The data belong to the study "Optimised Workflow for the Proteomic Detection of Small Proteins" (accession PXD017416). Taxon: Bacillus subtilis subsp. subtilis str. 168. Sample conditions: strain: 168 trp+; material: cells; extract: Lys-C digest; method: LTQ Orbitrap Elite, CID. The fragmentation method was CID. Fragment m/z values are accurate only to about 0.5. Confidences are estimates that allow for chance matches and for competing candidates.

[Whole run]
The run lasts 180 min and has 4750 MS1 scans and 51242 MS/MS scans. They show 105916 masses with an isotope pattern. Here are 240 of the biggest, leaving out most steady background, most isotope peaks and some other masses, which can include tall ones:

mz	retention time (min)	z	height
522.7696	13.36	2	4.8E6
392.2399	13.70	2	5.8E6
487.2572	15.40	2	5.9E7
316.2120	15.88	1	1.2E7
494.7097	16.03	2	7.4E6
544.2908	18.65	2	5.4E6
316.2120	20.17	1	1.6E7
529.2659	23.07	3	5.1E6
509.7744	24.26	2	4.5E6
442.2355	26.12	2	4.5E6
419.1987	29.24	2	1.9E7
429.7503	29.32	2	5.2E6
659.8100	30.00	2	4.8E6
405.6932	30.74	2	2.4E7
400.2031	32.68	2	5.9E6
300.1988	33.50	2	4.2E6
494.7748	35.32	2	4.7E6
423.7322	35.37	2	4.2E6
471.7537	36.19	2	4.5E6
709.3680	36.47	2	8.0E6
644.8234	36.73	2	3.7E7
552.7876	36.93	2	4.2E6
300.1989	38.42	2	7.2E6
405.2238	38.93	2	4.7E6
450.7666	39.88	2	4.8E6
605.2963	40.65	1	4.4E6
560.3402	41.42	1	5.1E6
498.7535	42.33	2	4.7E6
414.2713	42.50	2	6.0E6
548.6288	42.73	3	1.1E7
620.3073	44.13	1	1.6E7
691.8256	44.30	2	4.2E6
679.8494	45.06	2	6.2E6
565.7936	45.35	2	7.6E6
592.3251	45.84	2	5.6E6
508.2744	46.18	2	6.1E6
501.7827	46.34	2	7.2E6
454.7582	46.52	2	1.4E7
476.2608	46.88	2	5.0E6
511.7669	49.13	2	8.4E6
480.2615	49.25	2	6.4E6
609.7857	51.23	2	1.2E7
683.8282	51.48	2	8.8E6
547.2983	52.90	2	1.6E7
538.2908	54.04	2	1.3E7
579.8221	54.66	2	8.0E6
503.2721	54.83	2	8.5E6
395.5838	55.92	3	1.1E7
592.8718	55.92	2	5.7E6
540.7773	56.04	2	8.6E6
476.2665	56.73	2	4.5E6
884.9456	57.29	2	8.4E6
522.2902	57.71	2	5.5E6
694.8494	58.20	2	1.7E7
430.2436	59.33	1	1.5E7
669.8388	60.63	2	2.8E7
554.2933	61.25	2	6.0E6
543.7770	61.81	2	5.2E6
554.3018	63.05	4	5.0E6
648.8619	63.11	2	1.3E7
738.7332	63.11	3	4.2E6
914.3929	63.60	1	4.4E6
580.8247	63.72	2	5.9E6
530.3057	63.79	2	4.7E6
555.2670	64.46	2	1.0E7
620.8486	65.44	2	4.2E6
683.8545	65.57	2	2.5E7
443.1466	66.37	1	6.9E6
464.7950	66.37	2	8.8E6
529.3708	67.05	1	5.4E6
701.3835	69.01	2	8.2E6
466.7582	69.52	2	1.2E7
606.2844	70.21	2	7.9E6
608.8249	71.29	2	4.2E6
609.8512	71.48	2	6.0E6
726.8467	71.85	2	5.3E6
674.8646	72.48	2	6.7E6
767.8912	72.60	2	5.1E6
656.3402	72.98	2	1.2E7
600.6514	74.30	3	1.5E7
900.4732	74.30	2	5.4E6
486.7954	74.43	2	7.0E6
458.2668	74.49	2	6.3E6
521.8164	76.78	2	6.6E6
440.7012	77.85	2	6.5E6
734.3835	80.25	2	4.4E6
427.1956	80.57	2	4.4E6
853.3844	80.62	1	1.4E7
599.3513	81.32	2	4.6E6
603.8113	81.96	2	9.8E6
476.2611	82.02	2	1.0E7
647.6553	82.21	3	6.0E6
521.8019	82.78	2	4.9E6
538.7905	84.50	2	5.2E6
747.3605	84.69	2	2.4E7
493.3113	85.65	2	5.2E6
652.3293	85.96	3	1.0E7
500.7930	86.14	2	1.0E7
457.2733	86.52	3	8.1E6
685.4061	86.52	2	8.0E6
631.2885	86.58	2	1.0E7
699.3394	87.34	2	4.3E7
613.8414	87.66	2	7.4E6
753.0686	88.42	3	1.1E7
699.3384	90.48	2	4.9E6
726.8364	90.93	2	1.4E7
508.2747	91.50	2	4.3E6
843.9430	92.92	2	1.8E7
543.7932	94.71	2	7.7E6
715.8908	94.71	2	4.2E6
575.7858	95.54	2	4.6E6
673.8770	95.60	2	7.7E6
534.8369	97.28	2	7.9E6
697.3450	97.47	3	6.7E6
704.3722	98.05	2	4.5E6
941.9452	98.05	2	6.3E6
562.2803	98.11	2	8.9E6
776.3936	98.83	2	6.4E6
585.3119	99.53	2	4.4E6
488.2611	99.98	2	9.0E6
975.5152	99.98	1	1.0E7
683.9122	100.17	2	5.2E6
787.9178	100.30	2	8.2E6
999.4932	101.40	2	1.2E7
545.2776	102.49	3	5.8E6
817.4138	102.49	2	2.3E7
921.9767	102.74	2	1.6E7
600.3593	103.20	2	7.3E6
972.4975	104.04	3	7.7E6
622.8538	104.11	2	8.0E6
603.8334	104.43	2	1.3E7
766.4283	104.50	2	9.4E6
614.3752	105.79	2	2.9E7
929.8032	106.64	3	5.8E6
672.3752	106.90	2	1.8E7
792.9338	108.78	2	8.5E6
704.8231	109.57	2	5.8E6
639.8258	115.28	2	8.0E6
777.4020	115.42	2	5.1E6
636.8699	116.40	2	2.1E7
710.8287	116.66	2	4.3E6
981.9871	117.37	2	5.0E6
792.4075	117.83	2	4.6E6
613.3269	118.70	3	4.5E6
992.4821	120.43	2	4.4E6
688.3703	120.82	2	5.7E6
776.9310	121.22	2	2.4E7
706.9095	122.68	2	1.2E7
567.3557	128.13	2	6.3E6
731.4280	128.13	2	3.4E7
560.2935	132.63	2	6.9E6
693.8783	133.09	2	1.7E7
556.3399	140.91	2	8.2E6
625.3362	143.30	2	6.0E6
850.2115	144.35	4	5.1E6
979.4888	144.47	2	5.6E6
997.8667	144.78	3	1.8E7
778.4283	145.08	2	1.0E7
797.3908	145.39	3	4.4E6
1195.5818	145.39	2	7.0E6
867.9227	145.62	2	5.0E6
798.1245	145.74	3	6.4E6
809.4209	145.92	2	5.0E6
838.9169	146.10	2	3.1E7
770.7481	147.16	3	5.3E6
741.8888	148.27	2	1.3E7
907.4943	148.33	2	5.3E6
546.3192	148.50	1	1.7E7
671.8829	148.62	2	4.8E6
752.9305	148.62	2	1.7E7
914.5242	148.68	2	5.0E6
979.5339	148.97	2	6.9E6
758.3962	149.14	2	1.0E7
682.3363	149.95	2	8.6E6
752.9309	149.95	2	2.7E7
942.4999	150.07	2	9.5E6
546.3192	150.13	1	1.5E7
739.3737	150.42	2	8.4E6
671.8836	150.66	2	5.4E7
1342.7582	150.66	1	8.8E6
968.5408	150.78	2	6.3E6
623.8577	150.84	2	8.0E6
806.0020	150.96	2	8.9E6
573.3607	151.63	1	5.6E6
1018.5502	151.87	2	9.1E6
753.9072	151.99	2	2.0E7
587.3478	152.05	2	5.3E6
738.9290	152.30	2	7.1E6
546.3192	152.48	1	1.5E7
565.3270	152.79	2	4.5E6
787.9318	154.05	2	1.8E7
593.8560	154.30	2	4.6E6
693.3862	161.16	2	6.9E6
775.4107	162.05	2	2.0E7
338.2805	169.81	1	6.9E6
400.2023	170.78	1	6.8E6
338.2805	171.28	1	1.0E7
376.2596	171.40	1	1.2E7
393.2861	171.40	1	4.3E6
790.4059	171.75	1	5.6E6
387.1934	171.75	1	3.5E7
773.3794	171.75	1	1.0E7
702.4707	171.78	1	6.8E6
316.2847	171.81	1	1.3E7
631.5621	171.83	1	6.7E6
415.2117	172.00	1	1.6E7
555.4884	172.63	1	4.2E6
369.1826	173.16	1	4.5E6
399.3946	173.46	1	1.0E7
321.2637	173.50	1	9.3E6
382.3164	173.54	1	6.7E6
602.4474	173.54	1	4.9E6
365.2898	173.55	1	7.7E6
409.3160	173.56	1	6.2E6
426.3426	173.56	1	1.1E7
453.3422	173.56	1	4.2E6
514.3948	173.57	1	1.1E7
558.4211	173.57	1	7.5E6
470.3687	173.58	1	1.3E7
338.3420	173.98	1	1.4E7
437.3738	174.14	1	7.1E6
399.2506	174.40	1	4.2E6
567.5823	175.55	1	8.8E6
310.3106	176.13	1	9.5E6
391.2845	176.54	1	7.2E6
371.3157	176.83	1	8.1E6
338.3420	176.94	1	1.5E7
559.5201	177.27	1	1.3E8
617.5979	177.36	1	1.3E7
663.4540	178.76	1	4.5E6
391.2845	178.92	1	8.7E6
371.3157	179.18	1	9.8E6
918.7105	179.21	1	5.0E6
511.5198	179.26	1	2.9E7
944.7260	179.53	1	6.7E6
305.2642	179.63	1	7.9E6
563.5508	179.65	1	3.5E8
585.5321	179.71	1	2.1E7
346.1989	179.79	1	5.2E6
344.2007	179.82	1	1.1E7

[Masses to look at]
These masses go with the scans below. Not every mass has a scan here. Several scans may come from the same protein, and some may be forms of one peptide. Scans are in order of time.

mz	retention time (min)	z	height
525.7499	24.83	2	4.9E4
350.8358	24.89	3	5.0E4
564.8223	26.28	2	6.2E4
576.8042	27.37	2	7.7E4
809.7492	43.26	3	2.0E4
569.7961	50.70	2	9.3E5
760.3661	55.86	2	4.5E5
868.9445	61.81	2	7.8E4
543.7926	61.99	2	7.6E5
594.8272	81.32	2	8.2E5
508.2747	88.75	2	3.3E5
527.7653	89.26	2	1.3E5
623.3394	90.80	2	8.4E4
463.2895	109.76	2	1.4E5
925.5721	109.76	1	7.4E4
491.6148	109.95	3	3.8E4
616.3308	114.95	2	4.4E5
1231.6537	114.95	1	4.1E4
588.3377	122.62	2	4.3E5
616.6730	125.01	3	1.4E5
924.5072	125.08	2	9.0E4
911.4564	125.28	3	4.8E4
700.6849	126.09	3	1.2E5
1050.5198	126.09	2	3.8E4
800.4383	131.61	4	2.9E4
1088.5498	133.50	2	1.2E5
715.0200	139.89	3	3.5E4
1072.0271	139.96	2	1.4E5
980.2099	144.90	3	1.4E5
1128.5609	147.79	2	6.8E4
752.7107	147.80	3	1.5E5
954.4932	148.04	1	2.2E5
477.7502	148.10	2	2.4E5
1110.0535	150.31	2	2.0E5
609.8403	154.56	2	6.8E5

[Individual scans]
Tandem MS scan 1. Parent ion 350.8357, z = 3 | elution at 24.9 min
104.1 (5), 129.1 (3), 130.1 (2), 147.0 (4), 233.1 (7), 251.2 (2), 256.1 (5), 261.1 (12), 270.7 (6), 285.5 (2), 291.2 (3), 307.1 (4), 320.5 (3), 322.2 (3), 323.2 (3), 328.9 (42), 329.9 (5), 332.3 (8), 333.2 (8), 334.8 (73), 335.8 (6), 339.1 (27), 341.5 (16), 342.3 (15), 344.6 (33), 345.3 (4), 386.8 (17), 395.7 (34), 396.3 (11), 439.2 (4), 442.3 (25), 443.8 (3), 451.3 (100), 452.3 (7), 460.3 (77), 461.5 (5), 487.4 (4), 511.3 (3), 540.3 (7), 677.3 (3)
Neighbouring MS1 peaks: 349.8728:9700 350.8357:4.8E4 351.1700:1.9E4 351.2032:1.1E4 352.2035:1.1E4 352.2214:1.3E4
Peptide matches: {"MEIHTYEK": "99%"}
Protein: Carboxypeptidase 1 (ypwA, P50848)
Labelled peaks:
y1-H2O: 129.1
y1: 147.0
a2: 233.1
b4++: 256.1
b2: 261.1
y4++: 270.7
y5++: 339.1
y6-H2O++: 386.8
y6++: 395.7
y3: 439.2
y7-H2O++: 451.3
y7++: 460.3
b4: 511.3
y4: 540.3
y5: 677.3

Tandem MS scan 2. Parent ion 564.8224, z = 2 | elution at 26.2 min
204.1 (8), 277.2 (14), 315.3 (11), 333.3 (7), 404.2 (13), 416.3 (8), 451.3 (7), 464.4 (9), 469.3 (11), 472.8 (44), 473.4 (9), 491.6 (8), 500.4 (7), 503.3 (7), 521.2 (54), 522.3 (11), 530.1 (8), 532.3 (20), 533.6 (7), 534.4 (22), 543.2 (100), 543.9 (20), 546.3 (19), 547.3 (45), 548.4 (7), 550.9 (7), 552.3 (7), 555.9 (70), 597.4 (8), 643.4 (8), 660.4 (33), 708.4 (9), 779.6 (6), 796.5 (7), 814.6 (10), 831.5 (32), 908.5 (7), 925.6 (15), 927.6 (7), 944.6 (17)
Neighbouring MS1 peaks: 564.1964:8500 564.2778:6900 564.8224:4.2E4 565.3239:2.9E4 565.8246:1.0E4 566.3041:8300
Peptide matches: {"ALIK[Carbamyl]QQAEGK": "90%"}
Protein: Dihydrolipoyl dehydrogenase (acoL, O34324)
Labelled peaks:
y2: 204.1
y3-H2O: 315.3
y3: 333.3
y4: 404.2
y7++: 416.3
b4-H2O: 451.3
b4: 469.3
y8++: 472.8
y5: 532.3
p-H2O++: 555.9
b5: 597.4
y6-NH3: 643.4
y6: 660.4
b6-NH3: 708.4
b7: 796.5
y7: 831.5
b8-NH3: 908.5
b8: 925.6
y8-NH3: 927.6
y8: 944.6

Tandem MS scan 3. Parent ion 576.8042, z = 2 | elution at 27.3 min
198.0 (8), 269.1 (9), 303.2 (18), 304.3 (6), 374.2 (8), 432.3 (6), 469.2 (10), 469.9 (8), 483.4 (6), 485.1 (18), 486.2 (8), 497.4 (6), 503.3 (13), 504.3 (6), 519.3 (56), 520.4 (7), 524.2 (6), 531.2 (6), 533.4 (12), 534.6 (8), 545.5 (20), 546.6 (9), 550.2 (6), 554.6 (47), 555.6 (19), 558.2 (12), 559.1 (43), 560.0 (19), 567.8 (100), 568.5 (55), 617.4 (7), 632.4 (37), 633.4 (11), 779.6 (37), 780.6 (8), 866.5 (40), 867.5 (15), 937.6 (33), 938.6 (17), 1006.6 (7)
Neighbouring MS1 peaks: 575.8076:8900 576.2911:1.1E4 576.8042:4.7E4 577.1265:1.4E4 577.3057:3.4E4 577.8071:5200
Peptide matches: {"[Carbamidomethyl]-GTASFLSERK": "65%"}
Protein: Dihydrolipoyl dehydrogenase (acoL, O34324), if the peptide is right
Labelled peaks:
b2-H2O: 198.0
b3-H2O: 269.1
y2: 303.2
b4: 374.2
y3: 432.3
y8++: 469.2
b5-H2O: 503.3
y4: 519.3
y4 13C: 520.4
p-H2O++: 567.8
b6-NH3: 617.4
y5: 632.4
y5 13C: 633.4
y6: 779.6
y6 13C: 780.6
y7: 866.5
y7 13C: 867.5
y8: 937.6
y8 13C: 938.6
b9: 1006.6

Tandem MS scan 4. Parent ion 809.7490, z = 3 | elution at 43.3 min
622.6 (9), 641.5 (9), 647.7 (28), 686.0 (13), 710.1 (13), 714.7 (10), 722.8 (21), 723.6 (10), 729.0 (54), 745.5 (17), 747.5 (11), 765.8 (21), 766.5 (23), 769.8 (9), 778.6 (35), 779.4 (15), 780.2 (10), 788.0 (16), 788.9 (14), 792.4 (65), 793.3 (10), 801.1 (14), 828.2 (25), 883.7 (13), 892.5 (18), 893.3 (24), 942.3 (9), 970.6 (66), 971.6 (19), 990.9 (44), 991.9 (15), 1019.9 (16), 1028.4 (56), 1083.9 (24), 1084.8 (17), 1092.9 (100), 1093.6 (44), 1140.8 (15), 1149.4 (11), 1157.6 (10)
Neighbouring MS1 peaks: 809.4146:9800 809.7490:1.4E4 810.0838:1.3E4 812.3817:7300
Peptide matches: {"LEEDGVEVHTSSRLGRVDQTAK with an M+1 precursor": "99%"}
Protein: Dihydrolipoyl dehydrogenase (acoL, O34324)
Labelled peaks:
y13++: 710.1
y20+++: 729.0
y14++: 778.6
y15++: 828.2
b16++ or y16-H2O++: 883.7
y16++: 892.5
y17++: 942.3
y18++: 970.6
b18++: 990.9
y19++: 1028.4
y20++: 1092.9
b21++: 1140.8
y21++: 1157.6

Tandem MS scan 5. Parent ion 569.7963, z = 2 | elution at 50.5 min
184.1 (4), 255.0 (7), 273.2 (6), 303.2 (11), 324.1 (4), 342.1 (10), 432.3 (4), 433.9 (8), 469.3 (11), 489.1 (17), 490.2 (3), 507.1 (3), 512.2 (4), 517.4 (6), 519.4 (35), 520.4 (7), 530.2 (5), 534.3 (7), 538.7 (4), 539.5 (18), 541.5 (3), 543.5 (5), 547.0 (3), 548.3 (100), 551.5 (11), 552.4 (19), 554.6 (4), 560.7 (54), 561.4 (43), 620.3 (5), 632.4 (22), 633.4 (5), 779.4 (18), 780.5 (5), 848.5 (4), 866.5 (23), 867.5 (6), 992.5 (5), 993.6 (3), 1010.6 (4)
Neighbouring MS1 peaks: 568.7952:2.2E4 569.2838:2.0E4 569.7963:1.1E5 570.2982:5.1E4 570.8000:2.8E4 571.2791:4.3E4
Peptide matches: {"[Carbamyl]-GTASFLSERK": "80%"}
Protein: Dihydrolipoyl dehydrogenase (acoL, O34324), if the peptide is right
Labelled peaks:
b2-H2O: 184.1
b3-H2O: 255.0
b3: 273.2
y2: 303.2
b4-H2O: 342.1
y3: 432.3
y7++: 433.9
y8++: 469.3
b5-H2O: 489.1
b5-H2O 13C: 490.2
b5: 507.1
y4: 519.4
y4 13C: 520.4
p-H2O++: 560.7
b6: 620.3
y5: 632.4
y5 13C: 633.4
y6: 779.4
y6 13C: 780.5
y7-H2O: 848.5
y7: 866.5
y7 13C: 867.5
b9: 992.5
b9 13C: 993.6

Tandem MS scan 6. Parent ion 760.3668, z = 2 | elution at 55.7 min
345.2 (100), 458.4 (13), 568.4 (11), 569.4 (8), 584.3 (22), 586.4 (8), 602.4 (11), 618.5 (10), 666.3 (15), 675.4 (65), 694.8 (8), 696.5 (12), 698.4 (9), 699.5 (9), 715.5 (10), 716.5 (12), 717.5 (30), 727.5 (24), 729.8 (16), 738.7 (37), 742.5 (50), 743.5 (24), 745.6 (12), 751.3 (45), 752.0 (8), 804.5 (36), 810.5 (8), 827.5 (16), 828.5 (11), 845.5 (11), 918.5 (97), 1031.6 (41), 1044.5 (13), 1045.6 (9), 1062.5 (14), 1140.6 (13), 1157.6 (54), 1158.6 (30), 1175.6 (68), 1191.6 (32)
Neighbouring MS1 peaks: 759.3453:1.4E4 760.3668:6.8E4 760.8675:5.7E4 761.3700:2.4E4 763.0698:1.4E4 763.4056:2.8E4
Peptide matches: {"LGGTC[Carbamidomethyl]LNEGC[Carbamidomethyl]IPTK": "99%"}
Protein: Dihydrolipoyl dehydrogenase (acoL, O34324)
Labelled peaks:
y3: 345.2
y4: 458.4
b6-H2O: 584.3
b6: 602.4
y5: 618.5
y6: 675.4
y13-H2O++: 694.8
b7-H2O: 698.4
b7: 716.5
p-H2O++: 751.3
y7: 804.5
b8-H2O: 827.5
b8: 845.5
y8: 918.5
y9: 1031.6
b10-H2O: 1044.5
b10-H2O 13C: 1045.6
b10: 1062.5
b11-H2O: 1157.6
b11: 1175.6
y10: 1191.6

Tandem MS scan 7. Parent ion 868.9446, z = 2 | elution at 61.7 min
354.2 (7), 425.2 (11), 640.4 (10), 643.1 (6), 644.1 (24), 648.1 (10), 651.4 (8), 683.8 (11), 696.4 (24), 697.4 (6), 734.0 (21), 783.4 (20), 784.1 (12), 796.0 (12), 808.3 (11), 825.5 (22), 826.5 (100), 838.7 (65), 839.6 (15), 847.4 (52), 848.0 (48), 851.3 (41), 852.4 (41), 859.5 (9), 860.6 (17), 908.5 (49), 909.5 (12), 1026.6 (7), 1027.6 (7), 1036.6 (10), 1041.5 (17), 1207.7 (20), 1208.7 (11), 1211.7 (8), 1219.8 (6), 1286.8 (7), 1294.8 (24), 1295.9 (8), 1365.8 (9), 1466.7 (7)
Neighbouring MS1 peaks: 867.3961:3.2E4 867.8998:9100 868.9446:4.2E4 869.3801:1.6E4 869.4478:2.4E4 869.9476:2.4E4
Peptide matches: {"[Carbamyl]-QVTASGNKPDTSFITK": "45%", "[Carbamyl]-QVTASGNKPDTSFLTK": "45%"}
Leucine and isoleucine cannot be told apart here.
Protein: Carboxypeptidase 1 (ypwA, P50848)
Labelled peaks (top candidate):
b3-H2O: 354.2
b4-H2O: 425.2
y12++: 648.1
y13++: 683.8
y6: 696.4
y6 13C: 697.4
y14++: 734.0
y15++: 783.4
b15++: 796.0
y8: 908.5
y8 13C: 909.5
y9: 1036.6
b10: 1041.5
y11: 1207.7
y11 13C: 1208.7
b12-H2O: 1211.7
y12: 1294.8
y12 13C: 1295.9
y13: 1365.8
y14: 1466.7

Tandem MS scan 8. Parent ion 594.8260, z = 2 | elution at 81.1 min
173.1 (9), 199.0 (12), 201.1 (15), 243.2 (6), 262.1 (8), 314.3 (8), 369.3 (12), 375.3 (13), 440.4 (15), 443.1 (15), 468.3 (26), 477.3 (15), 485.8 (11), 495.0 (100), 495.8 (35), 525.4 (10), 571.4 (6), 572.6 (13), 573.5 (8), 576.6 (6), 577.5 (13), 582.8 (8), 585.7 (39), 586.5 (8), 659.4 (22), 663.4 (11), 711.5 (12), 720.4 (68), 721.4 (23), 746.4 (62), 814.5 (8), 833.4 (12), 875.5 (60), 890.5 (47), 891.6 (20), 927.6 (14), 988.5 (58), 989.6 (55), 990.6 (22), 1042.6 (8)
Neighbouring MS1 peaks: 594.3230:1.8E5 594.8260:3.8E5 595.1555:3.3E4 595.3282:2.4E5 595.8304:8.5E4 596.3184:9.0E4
Peptide matches: {"SLLESANVLDK": "99%"}
Protein: Dihydrolipoyl dehydrogenase (acoL, O34324)
Labelled peaks:
a2: 173.1
b2: 201.1
y2: 262.1
b3: 314.3
y3: 375.3
b4: 443.1
y9-H2O++: 485.8
y9++: 495.0
y5-NH3: 571.4
p-H2O++: 585.7
y6: 659.4
y7: 746.4
b8: 814.5
y8: 875.5
b9: 927.6
y9: 988.5
b10: 1042.6

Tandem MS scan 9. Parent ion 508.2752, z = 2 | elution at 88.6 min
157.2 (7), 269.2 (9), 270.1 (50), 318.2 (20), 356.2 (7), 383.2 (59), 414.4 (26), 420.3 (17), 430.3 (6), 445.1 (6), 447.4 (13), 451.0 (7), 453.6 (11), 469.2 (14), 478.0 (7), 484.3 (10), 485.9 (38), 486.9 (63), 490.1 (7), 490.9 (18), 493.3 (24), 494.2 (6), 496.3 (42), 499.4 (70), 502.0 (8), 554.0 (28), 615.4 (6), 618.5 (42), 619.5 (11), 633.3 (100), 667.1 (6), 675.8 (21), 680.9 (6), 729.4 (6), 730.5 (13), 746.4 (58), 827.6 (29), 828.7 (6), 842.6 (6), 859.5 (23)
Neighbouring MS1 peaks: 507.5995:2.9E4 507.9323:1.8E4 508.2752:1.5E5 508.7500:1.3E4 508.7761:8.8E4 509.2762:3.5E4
Peptide matches: {"[Carbamyl]-LLIEGENGK": "85%"}
Protein: Dihydrolipoyl dehydrogenase (acoL, O34324)
Labelled peaks:
b1: 157.2
b2: 270.1
y3: 318.2
b3: 383.2
y4: 447.4
a4: 484.3
p-H2O++: 499.4
y6-H2O: 615.4
y6: 633.3
y7-NH3: 729.4
y7: 746.4
y8-NH3: 842.6
y8: 859.5

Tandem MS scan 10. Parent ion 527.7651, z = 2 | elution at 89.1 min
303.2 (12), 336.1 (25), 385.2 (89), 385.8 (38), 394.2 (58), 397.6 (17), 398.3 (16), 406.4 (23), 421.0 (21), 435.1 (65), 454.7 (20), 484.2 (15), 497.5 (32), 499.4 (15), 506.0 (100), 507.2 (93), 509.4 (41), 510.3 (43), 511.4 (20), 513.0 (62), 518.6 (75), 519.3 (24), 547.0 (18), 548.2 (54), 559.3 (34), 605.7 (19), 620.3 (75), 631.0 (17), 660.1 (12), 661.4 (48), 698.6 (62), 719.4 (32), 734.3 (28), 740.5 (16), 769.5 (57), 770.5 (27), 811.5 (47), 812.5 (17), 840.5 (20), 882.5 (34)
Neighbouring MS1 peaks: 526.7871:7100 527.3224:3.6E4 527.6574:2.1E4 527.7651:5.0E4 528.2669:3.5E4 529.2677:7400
Peptide matches: {"[Carbamyl]-EYVILC[Carbamidomethyl]SK": "90%"}
Protein: Carboxypeptidase 1 (ypwA, P50848)
Labelled peaks:
b2: 336.1
y3: 394.2
b3: 435.1
y4: 507.2
p-H2O++: 518.6
b4: 548.2
y5: 620.3
b5: 661.4
y6: 719.4
y7: 882.5

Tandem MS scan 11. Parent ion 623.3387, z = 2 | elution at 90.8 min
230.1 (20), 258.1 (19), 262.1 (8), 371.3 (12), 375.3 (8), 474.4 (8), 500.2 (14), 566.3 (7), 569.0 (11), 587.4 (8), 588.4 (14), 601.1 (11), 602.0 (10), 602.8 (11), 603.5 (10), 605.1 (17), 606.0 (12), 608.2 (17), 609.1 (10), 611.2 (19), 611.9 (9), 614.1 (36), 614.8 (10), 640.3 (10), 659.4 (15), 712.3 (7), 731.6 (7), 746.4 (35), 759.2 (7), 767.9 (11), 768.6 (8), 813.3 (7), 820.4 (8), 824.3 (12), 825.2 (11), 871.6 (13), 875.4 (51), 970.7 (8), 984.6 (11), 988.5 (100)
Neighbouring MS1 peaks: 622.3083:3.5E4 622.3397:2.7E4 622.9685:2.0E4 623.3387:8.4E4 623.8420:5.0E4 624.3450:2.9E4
Compared with scan 8, the neutral mass is about 57.03 Da heavier. Recurring here: that scan's y2, y3, y6, y7, y8 and y9. Shifted by that mass: scan 8's b2 to 258.1, b3 to 371.3, b4 to 500.2, b8 to 871.6, b9 to 984.6.
Peptide matches: {"[Carbamidomethyl]-SLLESANVLDK": "60%"}
Protein: Dihydrolipoyl dehydrogenase (acoL, O34324), if the peptide is right
Labelled peaks:
a2: 230.1
b2: 258.1
y2: 262.1
b3: 371.3
y3: 375.3
y4: 474.4
b4: 500.2
b5: 587.4
y5: 588.4
p-H2O++: 614.1
b6-H2O: 640.3
y6: 659.4
y7: 746.4
b8: 871.6
y8: 875.4
b9: 984.6
y9: 988.5

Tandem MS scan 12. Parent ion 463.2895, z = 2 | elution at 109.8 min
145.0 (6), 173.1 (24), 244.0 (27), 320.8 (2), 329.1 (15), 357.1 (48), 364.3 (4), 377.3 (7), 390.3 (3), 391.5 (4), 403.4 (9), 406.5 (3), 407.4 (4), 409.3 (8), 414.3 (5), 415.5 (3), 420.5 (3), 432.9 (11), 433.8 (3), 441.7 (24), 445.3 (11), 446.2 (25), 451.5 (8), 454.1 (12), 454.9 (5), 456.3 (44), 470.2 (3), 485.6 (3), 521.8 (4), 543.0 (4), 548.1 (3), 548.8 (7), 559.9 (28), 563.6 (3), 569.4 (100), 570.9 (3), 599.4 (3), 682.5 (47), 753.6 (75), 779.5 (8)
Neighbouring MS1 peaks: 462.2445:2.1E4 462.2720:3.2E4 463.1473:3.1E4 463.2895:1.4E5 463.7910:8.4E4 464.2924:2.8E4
Peptide matches: {"[Carbamyl]-EAIIPLVK": "90%"}
Protein: Carboxypeptidase 1 (ypwA, P50848)
Labelled peaks:
a1: 145.0
b1: 173.1
b2: 244.0
a3: 329.1
b3: 357.1
y7++: 377.3
p-H2O++: 454.1
y4: 456.3
b4: 470.2
y5: 569.4
y6: 682.5
y7: 753.6
b7: 779.5

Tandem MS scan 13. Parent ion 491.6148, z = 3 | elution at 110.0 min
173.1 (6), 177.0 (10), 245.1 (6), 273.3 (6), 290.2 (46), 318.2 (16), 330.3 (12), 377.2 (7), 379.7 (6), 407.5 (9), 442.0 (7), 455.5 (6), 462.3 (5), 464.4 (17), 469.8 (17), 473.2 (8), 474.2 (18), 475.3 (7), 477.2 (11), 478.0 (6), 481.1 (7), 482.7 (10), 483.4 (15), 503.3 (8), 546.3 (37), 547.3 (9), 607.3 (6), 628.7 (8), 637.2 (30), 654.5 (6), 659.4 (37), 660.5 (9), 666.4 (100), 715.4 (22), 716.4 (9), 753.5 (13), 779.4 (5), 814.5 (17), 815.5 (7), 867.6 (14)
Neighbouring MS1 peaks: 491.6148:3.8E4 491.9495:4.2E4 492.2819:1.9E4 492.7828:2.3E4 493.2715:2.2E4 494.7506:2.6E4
Peptide matches: {"SLLESANVLDK[Carbamyl]IK": "35%"}
Protein: Dihydrolipoyl dehydrogenase (acoL, O34324), if the peptide is right
Labelled peaks:
a2: 173.1
y5++: 330.3
y6++: 379.7
b9++: 464.4
y4: 546.3
y4 13C: 547.3
b11++: 607.3
y11++: 637.2
y5: 659.4
y5 13C: 660.5
b7: 715.4
b7 13C: 716.4
b8: 814.5
b8 13C: 815.5

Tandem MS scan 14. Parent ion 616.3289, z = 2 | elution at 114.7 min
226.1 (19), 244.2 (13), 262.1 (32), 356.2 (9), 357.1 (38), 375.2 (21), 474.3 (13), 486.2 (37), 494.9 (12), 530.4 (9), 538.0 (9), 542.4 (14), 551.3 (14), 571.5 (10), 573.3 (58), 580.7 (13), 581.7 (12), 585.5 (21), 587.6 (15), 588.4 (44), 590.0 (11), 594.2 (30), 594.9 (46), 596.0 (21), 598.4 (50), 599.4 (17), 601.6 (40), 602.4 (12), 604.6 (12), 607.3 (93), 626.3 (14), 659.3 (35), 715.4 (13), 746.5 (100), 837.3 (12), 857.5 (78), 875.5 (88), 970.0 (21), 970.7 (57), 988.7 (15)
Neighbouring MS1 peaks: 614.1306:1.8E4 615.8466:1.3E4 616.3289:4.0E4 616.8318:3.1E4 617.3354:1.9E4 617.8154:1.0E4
Against scan 8, this peptide measures about 43.01 Da heavier. The peaks in common include scan 8's y2, y3, y6, y7, y8, y9 and y9++. Shifted by that mass: scan 8's b2 to 244.2, b3 to 357.1, b4 to 486.2, b8 to 857.5, b9 to 970.7.
Peptide matches: {"[Carbamyl]-SLLESANVLDK": "90%"}
Protein: Dihydrolipoyl dehydrogenase (acoL, O34324)
Labelled peaks:
b2-H2O: 226.1
b2: 244.2
y2: 262.1
b3: 357.1
y3: 375.2
y4: 474.3
b4: 486.2
y9++: 494.9
y10++: 551.3
b5: 573.3
y5: 588.4
p-H2O++: 607.3
b6-H2O: 626.3
y6: 659.3
y7: 746.5
b8: 857.5
y8: 875.5
b9: 970.7
y9: 988.7

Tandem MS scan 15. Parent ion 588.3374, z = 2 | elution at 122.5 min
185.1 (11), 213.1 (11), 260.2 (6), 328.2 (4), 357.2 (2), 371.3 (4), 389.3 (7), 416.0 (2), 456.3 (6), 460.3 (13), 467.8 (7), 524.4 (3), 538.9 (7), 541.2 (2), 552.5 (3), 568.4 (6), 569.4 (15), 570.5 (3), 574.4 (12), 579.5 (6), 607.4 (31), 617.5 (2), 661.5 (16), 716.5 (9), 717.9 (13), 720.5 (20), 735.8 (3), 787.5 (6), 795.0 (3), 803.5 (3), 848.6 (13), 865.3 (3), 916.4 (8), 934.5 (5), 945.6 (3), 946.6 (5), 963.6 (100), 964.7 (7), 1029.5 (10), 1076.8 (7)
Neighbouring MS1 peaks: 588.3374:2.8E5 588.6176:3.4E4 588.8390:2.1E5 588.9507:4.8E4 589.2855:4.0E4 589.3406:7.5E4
Peptide matches: {"VLDQLFAELK": "99%"}
Protein: Carboxypeptidase 1 (ypwA, P50848)
Labelled peaks:
a2: 185.1
b2: 213.1
y2: 260.2
b3: 328.2
y3-H2O: 371.3
y3: 389.3
b4: 456.3
y4: 460.3
y9++: 538.9
b5-NH3: 552.5
b5: 569.4
b5 13C: 570.5
p-H2O++: 579.5
y5: 607.4
b6: 716.5
y6: 720.5
b7: 787.5
y7: 848.6
b8: 916.4
y8-H2O: 945.6
y8-NH3: 946.6
y8: 963.6
y8 13C: 964.7
b9: 1029.5
y9: 1076.8

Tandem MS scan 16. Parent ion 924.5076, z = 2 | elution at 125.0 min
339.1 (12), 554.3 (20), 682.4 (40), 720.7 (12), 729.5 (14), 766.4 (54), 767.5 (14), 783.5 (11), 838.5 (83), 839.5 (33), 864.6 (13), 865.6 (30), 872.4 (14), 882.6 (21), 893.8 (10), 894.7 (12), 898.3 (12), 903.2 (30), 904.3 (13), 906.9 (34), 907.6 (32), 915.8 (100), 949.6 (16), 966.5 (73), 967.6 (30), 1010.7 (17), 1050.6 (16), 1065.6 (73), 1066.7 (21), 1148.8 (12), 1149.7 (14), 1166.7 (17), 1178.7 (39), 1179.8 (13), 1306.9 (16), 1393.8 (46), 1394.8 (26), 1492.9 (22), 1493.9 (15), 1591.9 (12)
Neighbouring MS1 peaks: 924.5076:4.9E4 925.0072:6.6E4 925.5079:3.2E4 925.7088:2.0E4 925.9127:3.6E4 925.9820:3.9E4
Peptide matches: {"QQVVSQLVQGVQYLMK": "99%"}
Protein: Dihydrolipoyl dehydrogenase (acoL, O34324)
Labelled peaks:
b3-NH3: 339.1
y4: 554.3
y5: 682.4
b7-NH3: 766.4
b7-NH3 13C: 767.5
b7: 783.5
y7: 838.5
y7 13C: 839.5
b8-H2O: 864.6
b8: 882.6
p-H2O++: 915.8
y8-NH3: 949.6
y8: 966.5
y8 13C: 967.6
b9: 1010.7
b10-NH3: 1050.6
y9: 1065.6
y9 13C: 1066.7
b11-H2O: 1148.8
b11-NH3: 1149.7
b11: 1166.7
y10: 1178.7
y10 13C: 1179.8
y11: 1306.9
y12: 1393.8
y12 13C: 1394.8
y13: 1492.9
y13 13C: 1493.9
y14: 1591.9

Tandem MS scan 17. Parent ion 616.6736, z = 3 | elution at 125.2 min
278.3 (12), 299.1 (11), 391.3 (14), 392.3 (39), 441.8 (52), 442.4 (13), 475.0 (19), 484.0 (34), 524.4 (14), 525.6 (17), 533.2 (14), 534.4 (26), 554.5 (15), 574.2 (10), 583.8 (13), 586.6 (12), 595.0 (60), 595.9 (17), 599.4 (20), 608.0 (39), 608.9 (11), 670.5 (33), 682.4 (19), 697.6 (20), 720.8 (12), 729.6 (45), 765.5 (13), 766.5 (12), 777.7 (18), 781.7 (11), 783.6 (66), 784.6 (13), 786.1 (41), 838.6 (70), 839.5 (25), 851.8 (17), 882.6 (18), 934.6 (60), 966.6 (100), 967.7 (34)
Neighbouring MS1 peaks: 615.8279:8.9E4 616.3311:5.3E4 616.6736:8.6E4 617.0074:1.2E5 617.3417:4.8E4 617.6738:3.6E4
Same neutral mass as scan 16, in a different charge state and at about the same time. Shared peaks include scan 16's b7, b8, y4, y5, y7 and y8.
Peptide matches: {"QQVVSQLVQGVQYLMK": "99%"}
Protein: Dihydrolipoyl dehydrogenase (acoL, O34324)
Labelled peaks:
y2: 278.3
y3: 391.3
b8++: 441.8
y8++: 484.0
b5-H2O: 524.4
b10-H2O++: 525.6
b10++: 534.4
y4: 554.5
b6: 670.5
y5: 682.4
y12++: 697.6
b13++: 729.6
b7-H2O: 765.5
y6: 781.7
b7: 783.6
b7 13C: 784.6
b14++: 786.1
y7: 838.6
y7 13C: 839.5
b15++ or y15-H2O++: 851.8
b8: 882.6
y8: 966.6
y8 13C: 967.7

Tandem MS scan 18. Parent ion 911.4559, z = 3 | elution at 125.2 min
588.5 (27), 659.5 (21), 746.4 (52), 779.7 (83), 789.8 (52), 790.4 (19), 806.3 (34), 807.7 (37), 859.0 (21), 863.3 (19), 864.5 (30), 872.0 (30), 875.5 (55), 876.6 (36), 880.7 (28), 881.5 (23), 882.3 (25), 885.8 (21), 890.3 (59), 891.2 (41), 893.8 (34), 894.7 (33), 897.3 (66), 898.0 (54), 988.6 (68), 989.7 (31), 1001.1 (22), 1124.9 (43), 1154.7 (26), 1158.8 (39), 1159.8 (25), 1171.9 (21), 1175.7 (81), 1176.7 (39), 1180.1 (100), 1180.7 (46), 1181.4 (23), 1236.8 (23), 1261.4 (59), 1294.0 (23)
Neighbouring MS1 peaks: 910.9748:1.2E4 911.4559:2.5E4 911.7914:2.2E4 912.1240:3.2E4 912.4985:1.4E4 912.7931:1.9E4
Peptide matches: {"LGGTC[Carbamidomethyl]LNEGC[Carbamidomethyl]IPTK[Carbamyl]SLLESANVLDK": "35%"}
Protein: Dihydrolipoyl dehydrogenase (acoL, O34324), if the peptide is right
Labelled peaks:
y5: 588.5
y6: 659.5
y7: 746.4
y14++: 779.7
y8: 875.5
y8 13C: 876.6
y9: 988.6
y9 13C: 989.7
b11: 1175.7
b11 13C: 1176.7
b22++: 1180.1
b24++: 1294.0

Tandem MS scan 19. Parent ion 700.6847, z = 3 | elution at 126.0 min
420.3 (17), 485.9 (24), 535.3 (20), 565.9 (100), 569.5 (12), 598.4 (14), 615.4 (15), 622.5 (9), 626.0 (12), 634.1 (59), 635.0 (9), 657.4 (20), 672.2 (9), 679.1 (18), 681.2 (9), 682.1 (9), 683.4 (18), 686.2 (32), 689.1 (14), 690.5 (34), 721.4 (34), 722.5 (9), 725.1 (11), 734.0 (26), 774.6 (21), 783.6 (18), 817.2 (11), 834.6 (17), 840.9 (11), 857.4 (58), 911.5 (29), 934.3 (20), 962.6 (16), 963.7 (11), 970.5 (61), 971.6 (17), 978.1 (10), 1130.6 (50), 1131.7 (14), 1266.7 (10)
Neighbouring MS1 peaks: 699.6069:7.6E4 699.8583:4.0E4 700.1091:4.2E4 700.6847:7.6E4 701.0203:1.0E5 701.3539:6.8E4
Peptide matches: {"HADSFGIELPAGAISVDWSK": "99%"}
Protein: Dihydrolipoyl dehydrogenase (acoL, O34324)
Labelled peaks:
y3: 420.3
b9++: 485.9
y4: 535.3
y11++: 565.9
b12++: 598.4
b6: 615.4
y12++: 622.5
b13++: 634.1
b14++: 690.5
y6: 721.4
y6 13C: 722.5
b15-H2O++: 725.1
b15++: 734.0
b16-H2O++: 774.6
b16++: 783.6
y7: 834.6
b17++: 840.9
b8: 857.4
b18++: 934.3
y9: 962.6
y9 13C: 963.7
b9: 970.5
b9 13C: 971.6
y11: 1130.6
y11 13C: 1131.7
b13: 1266.7

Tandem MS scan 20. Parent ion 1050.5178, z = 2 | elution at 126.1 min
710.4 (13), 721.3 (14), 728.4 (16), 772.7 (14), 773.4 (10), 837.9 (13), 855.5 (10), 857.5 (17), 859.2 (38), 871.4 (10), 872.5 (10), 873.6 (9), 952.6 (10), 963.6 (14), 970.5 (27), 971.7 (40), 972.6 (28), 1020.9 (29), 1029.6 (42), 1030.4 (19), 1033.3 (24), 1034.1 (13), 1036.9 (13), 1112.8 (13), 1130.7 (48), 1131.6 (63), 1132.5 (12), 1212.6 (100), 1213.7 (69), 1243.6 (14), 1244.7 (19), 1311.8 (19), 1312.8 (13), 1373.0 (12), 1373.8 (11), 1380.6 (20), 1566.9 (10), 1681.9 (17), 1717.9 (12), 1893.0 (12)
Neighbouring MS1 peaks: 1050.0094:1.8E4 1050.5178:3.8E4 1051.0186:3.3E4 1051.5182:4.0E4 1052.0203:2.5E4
Same neutral mass as scan 19, in a different charge state and at about the same time. The peaks in common include scan 19's b8, b9, y6 and y11.
Peptide matches: {"HADSFGIELPAGAISVDWSK": "90%"}
Protein: Dihydrolipoyl dehydrogenase (acoL, O34324)
Labelled peaks:
b7-H2O: 710.4
y6: 721.3
b7: 728.4
b8: 857.5
b9-H2O: 952.6
b9: 970.5
y11: 1130.7

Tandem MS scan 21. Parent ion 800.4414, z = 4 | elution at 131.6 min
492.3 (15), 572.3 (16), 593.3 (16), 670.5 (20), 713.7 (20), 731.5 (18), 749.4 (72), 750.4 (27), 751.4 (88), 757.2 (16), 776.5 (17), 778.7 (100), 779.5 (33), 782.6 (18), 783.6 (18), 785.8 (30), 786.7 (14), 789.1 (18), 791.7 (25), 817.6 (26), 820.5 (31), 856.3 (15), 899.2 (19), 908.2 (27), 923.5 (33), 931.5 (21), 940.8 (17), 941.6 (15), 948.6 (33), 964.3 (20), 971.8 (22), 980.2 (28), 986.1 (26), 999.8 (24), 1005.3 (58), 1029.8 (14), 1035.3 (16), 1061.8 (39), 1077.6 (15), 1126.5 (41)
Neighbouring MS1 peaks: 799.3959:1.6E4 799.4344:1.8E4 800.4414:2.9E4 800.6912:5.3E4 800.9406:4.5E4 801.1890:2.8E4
Peptide matches: not identified

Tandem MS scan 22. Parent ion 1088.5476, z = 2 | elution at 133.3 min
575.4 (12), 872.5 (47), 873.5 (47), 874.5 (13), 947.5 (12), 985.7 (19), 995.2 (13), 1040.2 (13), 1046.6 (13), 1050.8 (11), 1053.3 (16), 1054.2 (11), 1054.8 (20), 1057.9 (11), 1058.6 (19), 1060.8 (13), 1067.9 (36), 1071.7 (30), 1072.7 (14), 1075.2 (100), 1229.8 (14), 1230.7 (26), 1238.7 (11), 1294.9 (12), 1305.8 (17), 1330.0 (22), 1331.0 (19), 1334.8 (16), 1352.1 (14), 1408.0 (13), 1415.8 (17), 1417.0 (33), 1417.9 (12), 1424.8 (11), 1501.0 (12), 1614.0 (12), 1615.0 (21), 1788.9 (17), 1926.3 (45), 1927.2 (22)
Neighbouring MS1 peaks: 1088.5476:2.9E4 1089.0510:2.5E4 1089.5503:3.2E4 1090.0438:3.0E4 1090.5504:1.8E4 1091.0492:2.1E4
Peptide matches: {"AIFSNEVSVEDLPSLWNQK": "90%"}
Protein: Carboxypeptidase 1 (ypwA, P50848)
Labelled peaks:
y4: 575.4
y7: 872.5
b9: 947.5
y8: 985.7
y18++: 1053.3
b10-H2O: 1058.6
y10: 1229.8
y12: 1415.8

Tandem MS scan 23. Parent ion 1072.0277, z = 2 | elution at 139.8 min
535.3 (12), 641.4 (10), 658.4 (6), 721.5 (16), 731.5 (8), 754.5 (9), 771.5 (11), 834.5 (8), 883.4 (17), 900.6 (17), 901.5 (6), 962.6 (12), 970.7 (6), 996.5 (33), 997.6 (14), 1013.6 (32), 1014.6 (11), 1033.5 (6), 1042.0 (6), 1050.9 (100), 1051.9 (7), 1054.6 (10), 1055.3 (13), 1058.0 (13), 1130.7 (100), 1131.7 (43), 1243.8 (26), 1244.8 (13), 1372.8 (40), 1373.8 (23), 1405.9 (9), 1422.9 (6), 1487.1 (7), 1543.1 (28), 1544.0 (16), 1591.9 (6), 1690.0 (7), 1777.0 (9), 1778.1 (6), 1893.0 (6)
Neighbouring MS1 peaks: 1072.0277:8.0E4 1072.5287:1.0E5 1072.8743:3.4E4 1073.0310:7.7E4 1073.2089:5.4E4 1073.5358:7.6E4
Compared with scan 19, this peptide measures about 43.01 Da heavier. The peaks in common include that scan's y4, y6, y7, y9 and y11. Moved by the same mass: that scan's b6 to 658.4, b8 to 900.6, b9 to 1013.6.
Peptide matches: {"[Carbamyl]-HADSFGIELPAGAISVDWSK": "80%"}
Protein: Dihydrolipoyl dehydrogenase (acoL, O34324), if the peptide is right
Labelled peaks:
y4: 535.3
b6: 658.4
y6: 721.5
b7-NH3: 754.5
b7: 771.5
y7: 834.5
b8-NH3: 883.4
b8: 900.6
b8 13C: 901.5
y9: 962.6
b9: 1013.6
b9 13C: 1014.6
y10: 1033.5
y11: 1130.7
y11 13C: 1131.7
y12: 1243.8
y12 13C: 1244.8
y13: 1372.8
y13 13C: 1373.8
b14: 1422.9
y15: 1543.1
y15 13C: 1544.0
b16-NH3: 1591.9
y16: 1690.0
y17: 1777.0
y17 13C: 1778.1
b18-NH3: 1893.0

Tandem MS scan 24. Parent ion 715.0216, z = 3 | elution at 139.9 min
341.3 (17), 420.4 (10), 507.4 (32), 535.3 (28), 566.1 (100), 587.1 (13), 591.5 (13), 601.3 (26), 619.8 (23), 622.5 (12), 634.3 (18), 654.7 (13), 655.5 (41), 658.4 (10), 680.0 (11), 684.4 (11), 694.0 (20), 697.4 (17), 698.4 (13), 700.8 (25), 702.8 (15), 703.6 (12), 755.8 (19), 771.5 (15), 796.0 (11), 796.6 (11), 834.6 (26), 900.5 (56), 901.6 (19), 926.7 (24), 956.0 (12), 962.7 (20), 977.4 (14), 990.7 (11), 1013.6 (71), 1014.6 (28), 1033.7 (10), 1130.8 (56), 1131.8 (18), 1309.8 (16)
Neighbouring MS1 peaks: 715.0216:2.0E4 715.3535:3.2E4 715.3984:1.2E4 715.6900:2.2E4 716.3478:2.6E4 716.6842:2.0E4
Relative to scan 19, this peptide measures about 43.01 Da heavier. Recurring here: scan 19's y3, y4, y7, y9, y11, y11++ and y12++. Shifted by that mass, divided by the ion's charge: scan 19's b6 to 658.4, b8 to 900.5, b9 to 1013.6, b9++ to 507.4, b13 to 1309.8.
Peptide matches: {"[Carbamyl]-HADSFGIELPAGAISVDWSK": "85%"}
Protein: Dihydrolipoyl dehydrogenase (acoL, O34324)
Labelled peaks:
y3: 420.4
b9++: 507.4
y4: 535.3
y11++: 566.1
b11++: 591.5
b5: 601.3
y12++: 622.5
y5: 634.3
b13++: 655.5
b6: 658.4
b15++: 755.8
b7: 771.5
y7: 834.6
b8: 900.5
b8 13C: 901.6
y9: 962.7
b9: 1013.6
b9 13C: 1014.6
y10: 1033.7
y11: 1130.8
y11 13C: 1131.8
b13: 1309.8

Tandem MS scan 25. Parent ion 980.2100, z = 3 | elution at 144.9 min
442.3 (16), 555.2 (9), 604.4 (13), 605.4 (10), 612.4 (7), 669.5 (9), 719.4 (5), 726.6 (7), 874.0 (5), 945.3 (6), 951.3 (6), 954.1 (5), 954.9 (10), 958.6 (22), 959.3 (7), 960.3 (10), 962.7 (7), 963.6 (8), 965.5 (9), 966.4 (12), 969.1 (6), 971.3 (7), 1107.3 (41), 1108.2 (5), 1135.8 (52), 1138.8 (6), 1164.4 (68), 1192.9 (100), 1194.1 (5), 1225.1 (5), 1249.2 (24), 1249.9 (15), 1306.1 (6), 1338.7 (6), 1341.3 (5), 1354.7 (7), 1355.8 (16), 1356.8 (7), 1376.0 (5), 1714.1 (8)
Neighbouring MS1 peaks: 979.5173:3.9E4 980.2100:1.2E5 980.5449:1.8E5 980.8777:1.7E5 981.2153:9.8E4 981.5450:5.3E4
Peptide matches: {"[Carbamyl]-TLAIIGGGPAGYAAAVSAAQQGRNVLLIDK": "35%"}
Protein: Dihydrolipoyl dehydrogenase (acoL, O34324), if the peptide is right
Labelled peaks:
b4: 442.3
b5: 555.2
b6: 612.4
b7: 669.5
b8: 726.6
b11: 951.3
y22++: 1107.3
y23++: 1135.8
y24++: 1164.4
y25++: 1192.9
y26++: 1249.2
y27++: 1306.1
y28++: 1341.3
y12: 1354.7

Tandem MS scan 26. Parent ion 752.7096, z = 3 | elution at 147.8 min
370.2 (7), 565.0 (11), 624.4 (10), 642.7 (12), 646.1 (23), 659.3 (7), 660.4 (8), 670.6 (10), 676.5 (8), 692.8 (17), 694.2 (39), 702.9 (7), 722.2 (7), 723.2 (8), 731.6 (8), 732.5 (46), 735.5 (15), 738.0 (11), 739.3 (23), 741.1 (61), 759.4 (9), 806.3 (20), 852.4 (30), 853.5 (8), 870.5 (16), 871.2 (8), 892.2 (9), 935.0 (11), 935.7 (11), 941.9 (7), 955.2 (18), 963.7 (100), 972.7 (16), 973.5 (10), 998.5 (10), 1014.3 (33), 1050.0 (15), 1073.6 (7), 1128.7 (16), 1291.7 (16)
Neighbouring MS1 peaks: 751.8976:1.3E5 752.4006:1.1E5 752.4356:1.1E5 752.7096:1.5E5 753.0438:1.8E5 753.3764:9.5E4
Peptide matches: {"[Carbamyl]-DATGEELNVRYLIDYLSNK": "85%"}
Protein: Carboxypeptidase 1 (ypwA, P50848)
Labelled peaks:
y9++ or b10++: 565.0
y5: 624.4
y10++ or y16+++: 642.7
b6 or b11++: 646.1
y17+++: 676.5
y11++: 692.8
b12-H2O++ or y18-H2O+++: 694.2
b12++: 702.9
y6: 739.3
b7 or b13++: 759.4
y13++: 806.3
y7: 852.4
y7 13C: 853.5
y14++: 870.5
y15++: 935.0
b16++: 955.2
y16++: 963.7
b9: 972.7
b9 13C: 973.5
b17++: 998.5
y17++: 1014.3
y18++: 1050.0
y9 or b10: 1128.7
b11: 1291.7

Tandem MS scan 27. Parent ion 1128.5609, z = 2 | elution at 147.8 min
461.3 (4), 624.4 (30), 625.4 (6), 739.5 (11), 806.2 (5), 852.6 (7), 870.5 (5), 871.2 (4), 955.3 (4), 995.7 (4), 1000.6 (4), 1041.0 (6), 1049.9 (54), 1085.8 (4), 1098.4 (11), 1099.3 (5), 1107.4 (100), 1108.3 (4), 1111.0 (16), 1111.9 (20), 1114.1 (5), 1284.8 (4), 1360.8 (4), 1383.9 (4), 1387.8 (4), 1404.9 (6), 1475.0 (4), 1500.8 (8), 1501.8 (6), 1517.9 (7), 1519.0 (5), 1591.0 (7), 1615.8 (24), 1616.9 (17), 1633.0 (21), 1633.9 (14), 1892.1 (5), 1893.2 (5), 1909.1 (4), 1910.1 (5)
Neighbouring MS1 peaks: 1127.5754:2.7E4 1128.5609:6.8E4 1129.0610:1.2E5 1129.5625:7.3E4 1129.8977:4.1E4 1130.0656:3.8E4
Same neutral mass as scan 26, in a different charge state and at about the same time. Shared peaks include that scan's y5, y6, y7, y13++, y14++ and y18++.
Peptide matches: {"[Carbamyl]-DATGEELNVRYLIDYLSNK": "85%"}
Protein: Carboxypeptidase 1 (ypwA, P50848)
Labelled peaks:
y4: 461.3
y5: 624.4
y5 13C: 625.4
y6: 739.5
y13++: 806.2
y7: 852.6
y14++: 870.5
y18++: 1049.9
y10: 1284.8
y11: 1383.9
b12-NH3: 1387.8
b12: 1404.9
b13-NH3: 1500.8
b13-NH3 13C: 1501.8
b13: 1517.9
b13 13C: 1519.0
b14-NH3: 1615.8
b14-NH3 13C: 1616.9
b14: 1633.0
b14 13C: 1633.9
b16-NH3: 1892.1
b16-NH3 13C: 1893.2

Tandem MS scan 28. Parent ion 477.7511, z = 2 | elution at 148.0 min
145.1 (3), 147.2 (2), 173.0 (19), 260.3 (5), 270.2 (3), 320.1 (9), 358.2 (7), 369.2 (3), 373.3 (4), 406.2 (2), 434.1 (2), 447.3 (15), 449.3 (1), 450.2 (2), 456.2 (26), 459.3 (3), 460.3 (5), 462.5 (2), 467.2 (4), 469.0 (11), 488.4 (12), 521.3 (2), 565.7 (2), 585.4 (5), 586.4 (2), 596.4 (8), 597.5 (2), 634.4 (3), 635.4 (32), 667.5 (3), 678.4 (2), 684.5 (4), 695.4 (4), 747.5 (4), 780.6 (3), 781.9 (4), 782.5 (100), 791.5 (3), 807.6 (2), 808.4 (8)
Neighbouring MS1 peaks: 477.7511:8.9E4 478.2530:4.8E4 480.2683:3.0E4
Peptide matches: {"[Carbamyl]-EFFDLLK": "85%"}
Protein: Carboxypeptidase 1 (ypwA, P50848)
Labelled peaks:
a1: 145.1
y1: 147.2
b1: 173.0
y2: 260.3
b2: 320.1
y3: 373.3
b3-H2O: 449.3
b3-NH3: 450.2
b3: 467.2
p-H2O++: 469.0
y4: 488.4
y5: 635.4
b5: 695.4
y6: 782.5
b6: 808.4

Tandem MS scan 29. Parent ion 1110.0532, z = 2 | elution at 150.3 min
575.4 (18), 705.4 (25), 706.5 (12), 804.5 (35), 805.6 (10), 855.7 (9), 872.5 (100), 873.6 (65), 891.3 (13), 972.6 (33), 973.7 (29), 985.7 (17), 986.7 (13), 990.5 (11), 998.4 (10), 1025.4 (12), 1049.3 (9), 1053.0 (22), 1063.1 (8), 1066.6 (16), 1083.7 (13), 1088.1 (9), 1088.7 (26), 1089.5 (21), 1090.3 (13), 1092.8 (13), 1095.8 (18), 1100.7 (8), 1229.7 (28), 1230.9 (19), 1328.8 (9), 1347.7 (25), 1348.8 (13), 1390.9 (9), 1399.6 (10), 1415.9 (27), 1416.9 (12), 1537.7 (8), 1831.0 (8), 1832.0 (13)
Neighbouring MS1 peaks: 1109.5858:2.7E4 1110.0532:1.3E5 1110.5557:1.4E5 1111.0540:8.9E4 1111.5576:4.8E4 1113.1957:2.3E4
Compared with scan 22, this peptide measures about 43.01 Da heavier. Shared peaks include that scan's y4, y7, y8, y10, y12 and y18++. Shifted by that mass: scan 22's b9 to 990.5.
Peptide matches: {"[Carbamyl]-AIFSNEVSVEDLPSLWNQK": "90%"}
Protein: Carboxypeptidase 1 (ypwA, P50848)
Labelled peaks:
y4: 575.4
b6: 705.4
b6 13C: 706.5
b7: 804.5
b7 13C: 805.6
y7: 872.5
y7 13C: 873.6
b8: 891.3
b9-H2O: 972.6
y8: 985.7
y8 13C: 986.7
b9: 990.5
y18++: 1053.0
y9-NH3: 1083.7
y9: 1100.7
y10: 1229.7
y10 13C: 1230.9
y11: 1328.8
b12: 1347.7
b12 13C: 1348.8
y12: 1415.9
y12 13C: 1416.9
b16: 1831.0

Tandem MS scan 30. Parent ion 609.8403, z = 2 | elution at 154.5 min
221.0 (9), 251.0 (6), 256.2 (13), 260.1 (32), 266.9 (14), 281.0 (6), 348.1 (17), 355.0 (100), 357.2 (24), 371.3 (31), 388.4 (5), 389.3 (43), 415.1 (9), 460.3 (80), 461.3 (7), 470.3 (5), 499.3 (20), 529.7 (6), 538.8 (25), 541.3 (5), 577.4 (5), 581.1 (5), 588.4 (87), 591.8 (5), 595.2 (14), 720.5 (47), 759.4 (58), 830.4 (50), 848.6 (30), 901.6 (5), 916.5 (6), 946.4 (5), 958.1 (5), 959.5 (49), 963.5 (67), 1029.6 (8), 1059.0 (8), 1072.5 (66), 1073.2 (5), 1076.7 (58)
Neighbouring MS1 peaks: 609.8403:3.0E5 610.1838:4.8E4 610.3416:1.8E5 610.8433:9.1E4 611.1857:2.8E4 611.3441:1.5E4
Relative to scan 15, the neutral mass is about 43.01 Da heavier. The peaks in common include scan 15's y2, y3, y4, y6, y7, y8, y9 and y9++. Shifted by that mass: that scan's b2 to 256.2, b3 to 371.3, b4 to 499.3, b6 to 759.4, b7 to 830.4.
Peptide matches: {"[Carbamyl]-VLDQLFAELK": "90%"}
Protein: Carboxypeptidase 1 (ypwA, P50848)
Labelled peaks:
b2: 256.2
y2: 260.1
b3: 371.3
y3: 389.3
y4: 460.3
y4 13C: 461.3
b4: 499.3
y9++: 538.8
b5-NH3: 595.2
y6: 720.5
b6: 759.4
b7: 830.4
y7: 848.6
y8-NH3: 946.4
b8: 959.5
y8: 963.5
b9: 1072.5
y9: 1076.7

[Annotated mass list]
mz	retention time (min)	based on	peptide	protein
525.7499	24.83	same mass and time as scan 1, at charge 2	MEIHTYEK	ypwA
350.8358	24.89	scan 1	MEIHTYEK	ypwA
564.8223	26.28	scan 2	ALIK[Carbamyl]QQAEGK	acoL
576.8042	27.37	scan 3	[Carbamidomethyl]-GTASFLSERK (uncertain)	acoL, if the peptide is right
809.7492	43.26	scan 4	LEEDGVEVHTSSRLGRVDQTAK with an M+1 precursor	acoL
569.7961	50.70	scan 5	[Carbamyl]-GTASFLSERK (uncertain)	acoL, if the peptide is right
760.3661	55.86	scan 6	LGGTC[Carbamidomethyl]LNEGC[Carbamidomethyl]IPTK	acoL
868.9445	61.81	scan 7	[Carbamyl]-QVTASGNKPDTSFITK (I or L uncertain)	ypwA
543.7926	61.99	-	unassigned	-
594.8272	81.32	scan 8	SLLESANVLDK	acoL
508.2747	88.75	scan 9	[Carbamyl]-LLIEGENGK	acoL
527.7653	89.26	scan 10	[Carbamyl]-EYVILC[Carbamidomethyl]SK	ypwA
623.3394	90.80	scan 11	[Carbamidomethyl]-SLLESANVLDK (uncertain)	acoL, if the peptide is right
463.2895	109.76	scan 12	[Carbamyl]-EAIIPLVK	ypwA
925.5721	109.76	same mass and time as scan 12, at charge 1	[Carbamyl]-EAIIPLVK	ypwA
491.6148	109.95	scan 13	SLLESANVLDK[Carbamyl]IK (only a guess)	acoL, if the peptide is right
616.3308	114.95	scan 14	[Carbamyl]-SLLESANVLDK	acoL
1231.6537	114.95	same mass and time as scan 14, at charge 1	[Carbamyl]-SLLESANVLDK	acoL
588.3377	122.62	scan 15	VLDQLFAELK	ypwA
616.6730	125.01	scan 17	QQVVSQLVQGVQYLMK	acoL
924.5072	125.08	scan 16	QQVVSQLVQGVQYLMK	acoL
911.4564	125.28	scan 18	LGGTC[Carbamidomethyl]LNEGC[Carbamidomethyl]IPTK[Carbamyl]SLLESANVLDK (only a guess)	acoL, if the peptide is right
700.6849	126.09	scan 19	HADSFGIELPAGAISVDWSK	acoL
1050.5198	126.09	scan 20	HADSFGIELPAGAISVDWSK	acoL
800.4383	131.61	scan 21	unassigned	-
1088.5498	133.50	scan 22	AIFSNEVSVEDLPSLWNQK	ypwA
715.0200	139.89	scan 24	[Carbamyl]-HADSFGIELPAGAISVDWSK	acoL
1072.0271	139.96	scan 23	[Carbamyl]-HADSFGIELPAGAISVDWSK (uncertain)	acoL, if the peptide is right
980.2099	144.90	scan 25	[Carbamyl]-TLAIIGGGPAGYAAAVSAAQQGRNVLLIDK (only a guess)	acoL, if the peptide is right
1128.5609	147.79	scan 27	[Carbamyl]-DATGEELNVRYLIDYLSNK	ypwA
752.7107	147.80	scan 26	[Carbamyl]-DATGEELNVRYLIDYLSNK	ypwA
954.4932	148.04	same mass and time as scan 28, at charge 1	[Carbamyl]-EFFDLLK	ypwA
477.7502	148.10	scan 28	[Carbamyl]-EFFDLLK	ypwA
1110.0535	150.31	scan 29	[Carbamyl]-AIFSNEVSVEDLPSLWNQK	ypwA
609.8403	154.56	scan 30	[Carbamyl]-VLDQLFAELK	ypwA

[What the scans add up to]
- Scans 1, 7, 10, 12, 15, 22, 26, 27, 28, 29 and 30: 8 peptides of Carboxypeptidase 1 (ypwA, P50848). These scans cover residues 1-15, 105-112, 169-202, 369-387 and 476-494 of its 501 residues.
- Scans 2, 4, 6, 8, 9, 14, 16, 17, 19, 20 and 24: 7 peptides of Dihydrolipoyl dehydrogenase (acoL, O34324). These scans cover residues 34-58, 61-80, 86-101, 120-128, 221-242 and 379-388 of its 458 residues. Scans 3, 5, 11, 13, 18, 23 and 25 may belong here too.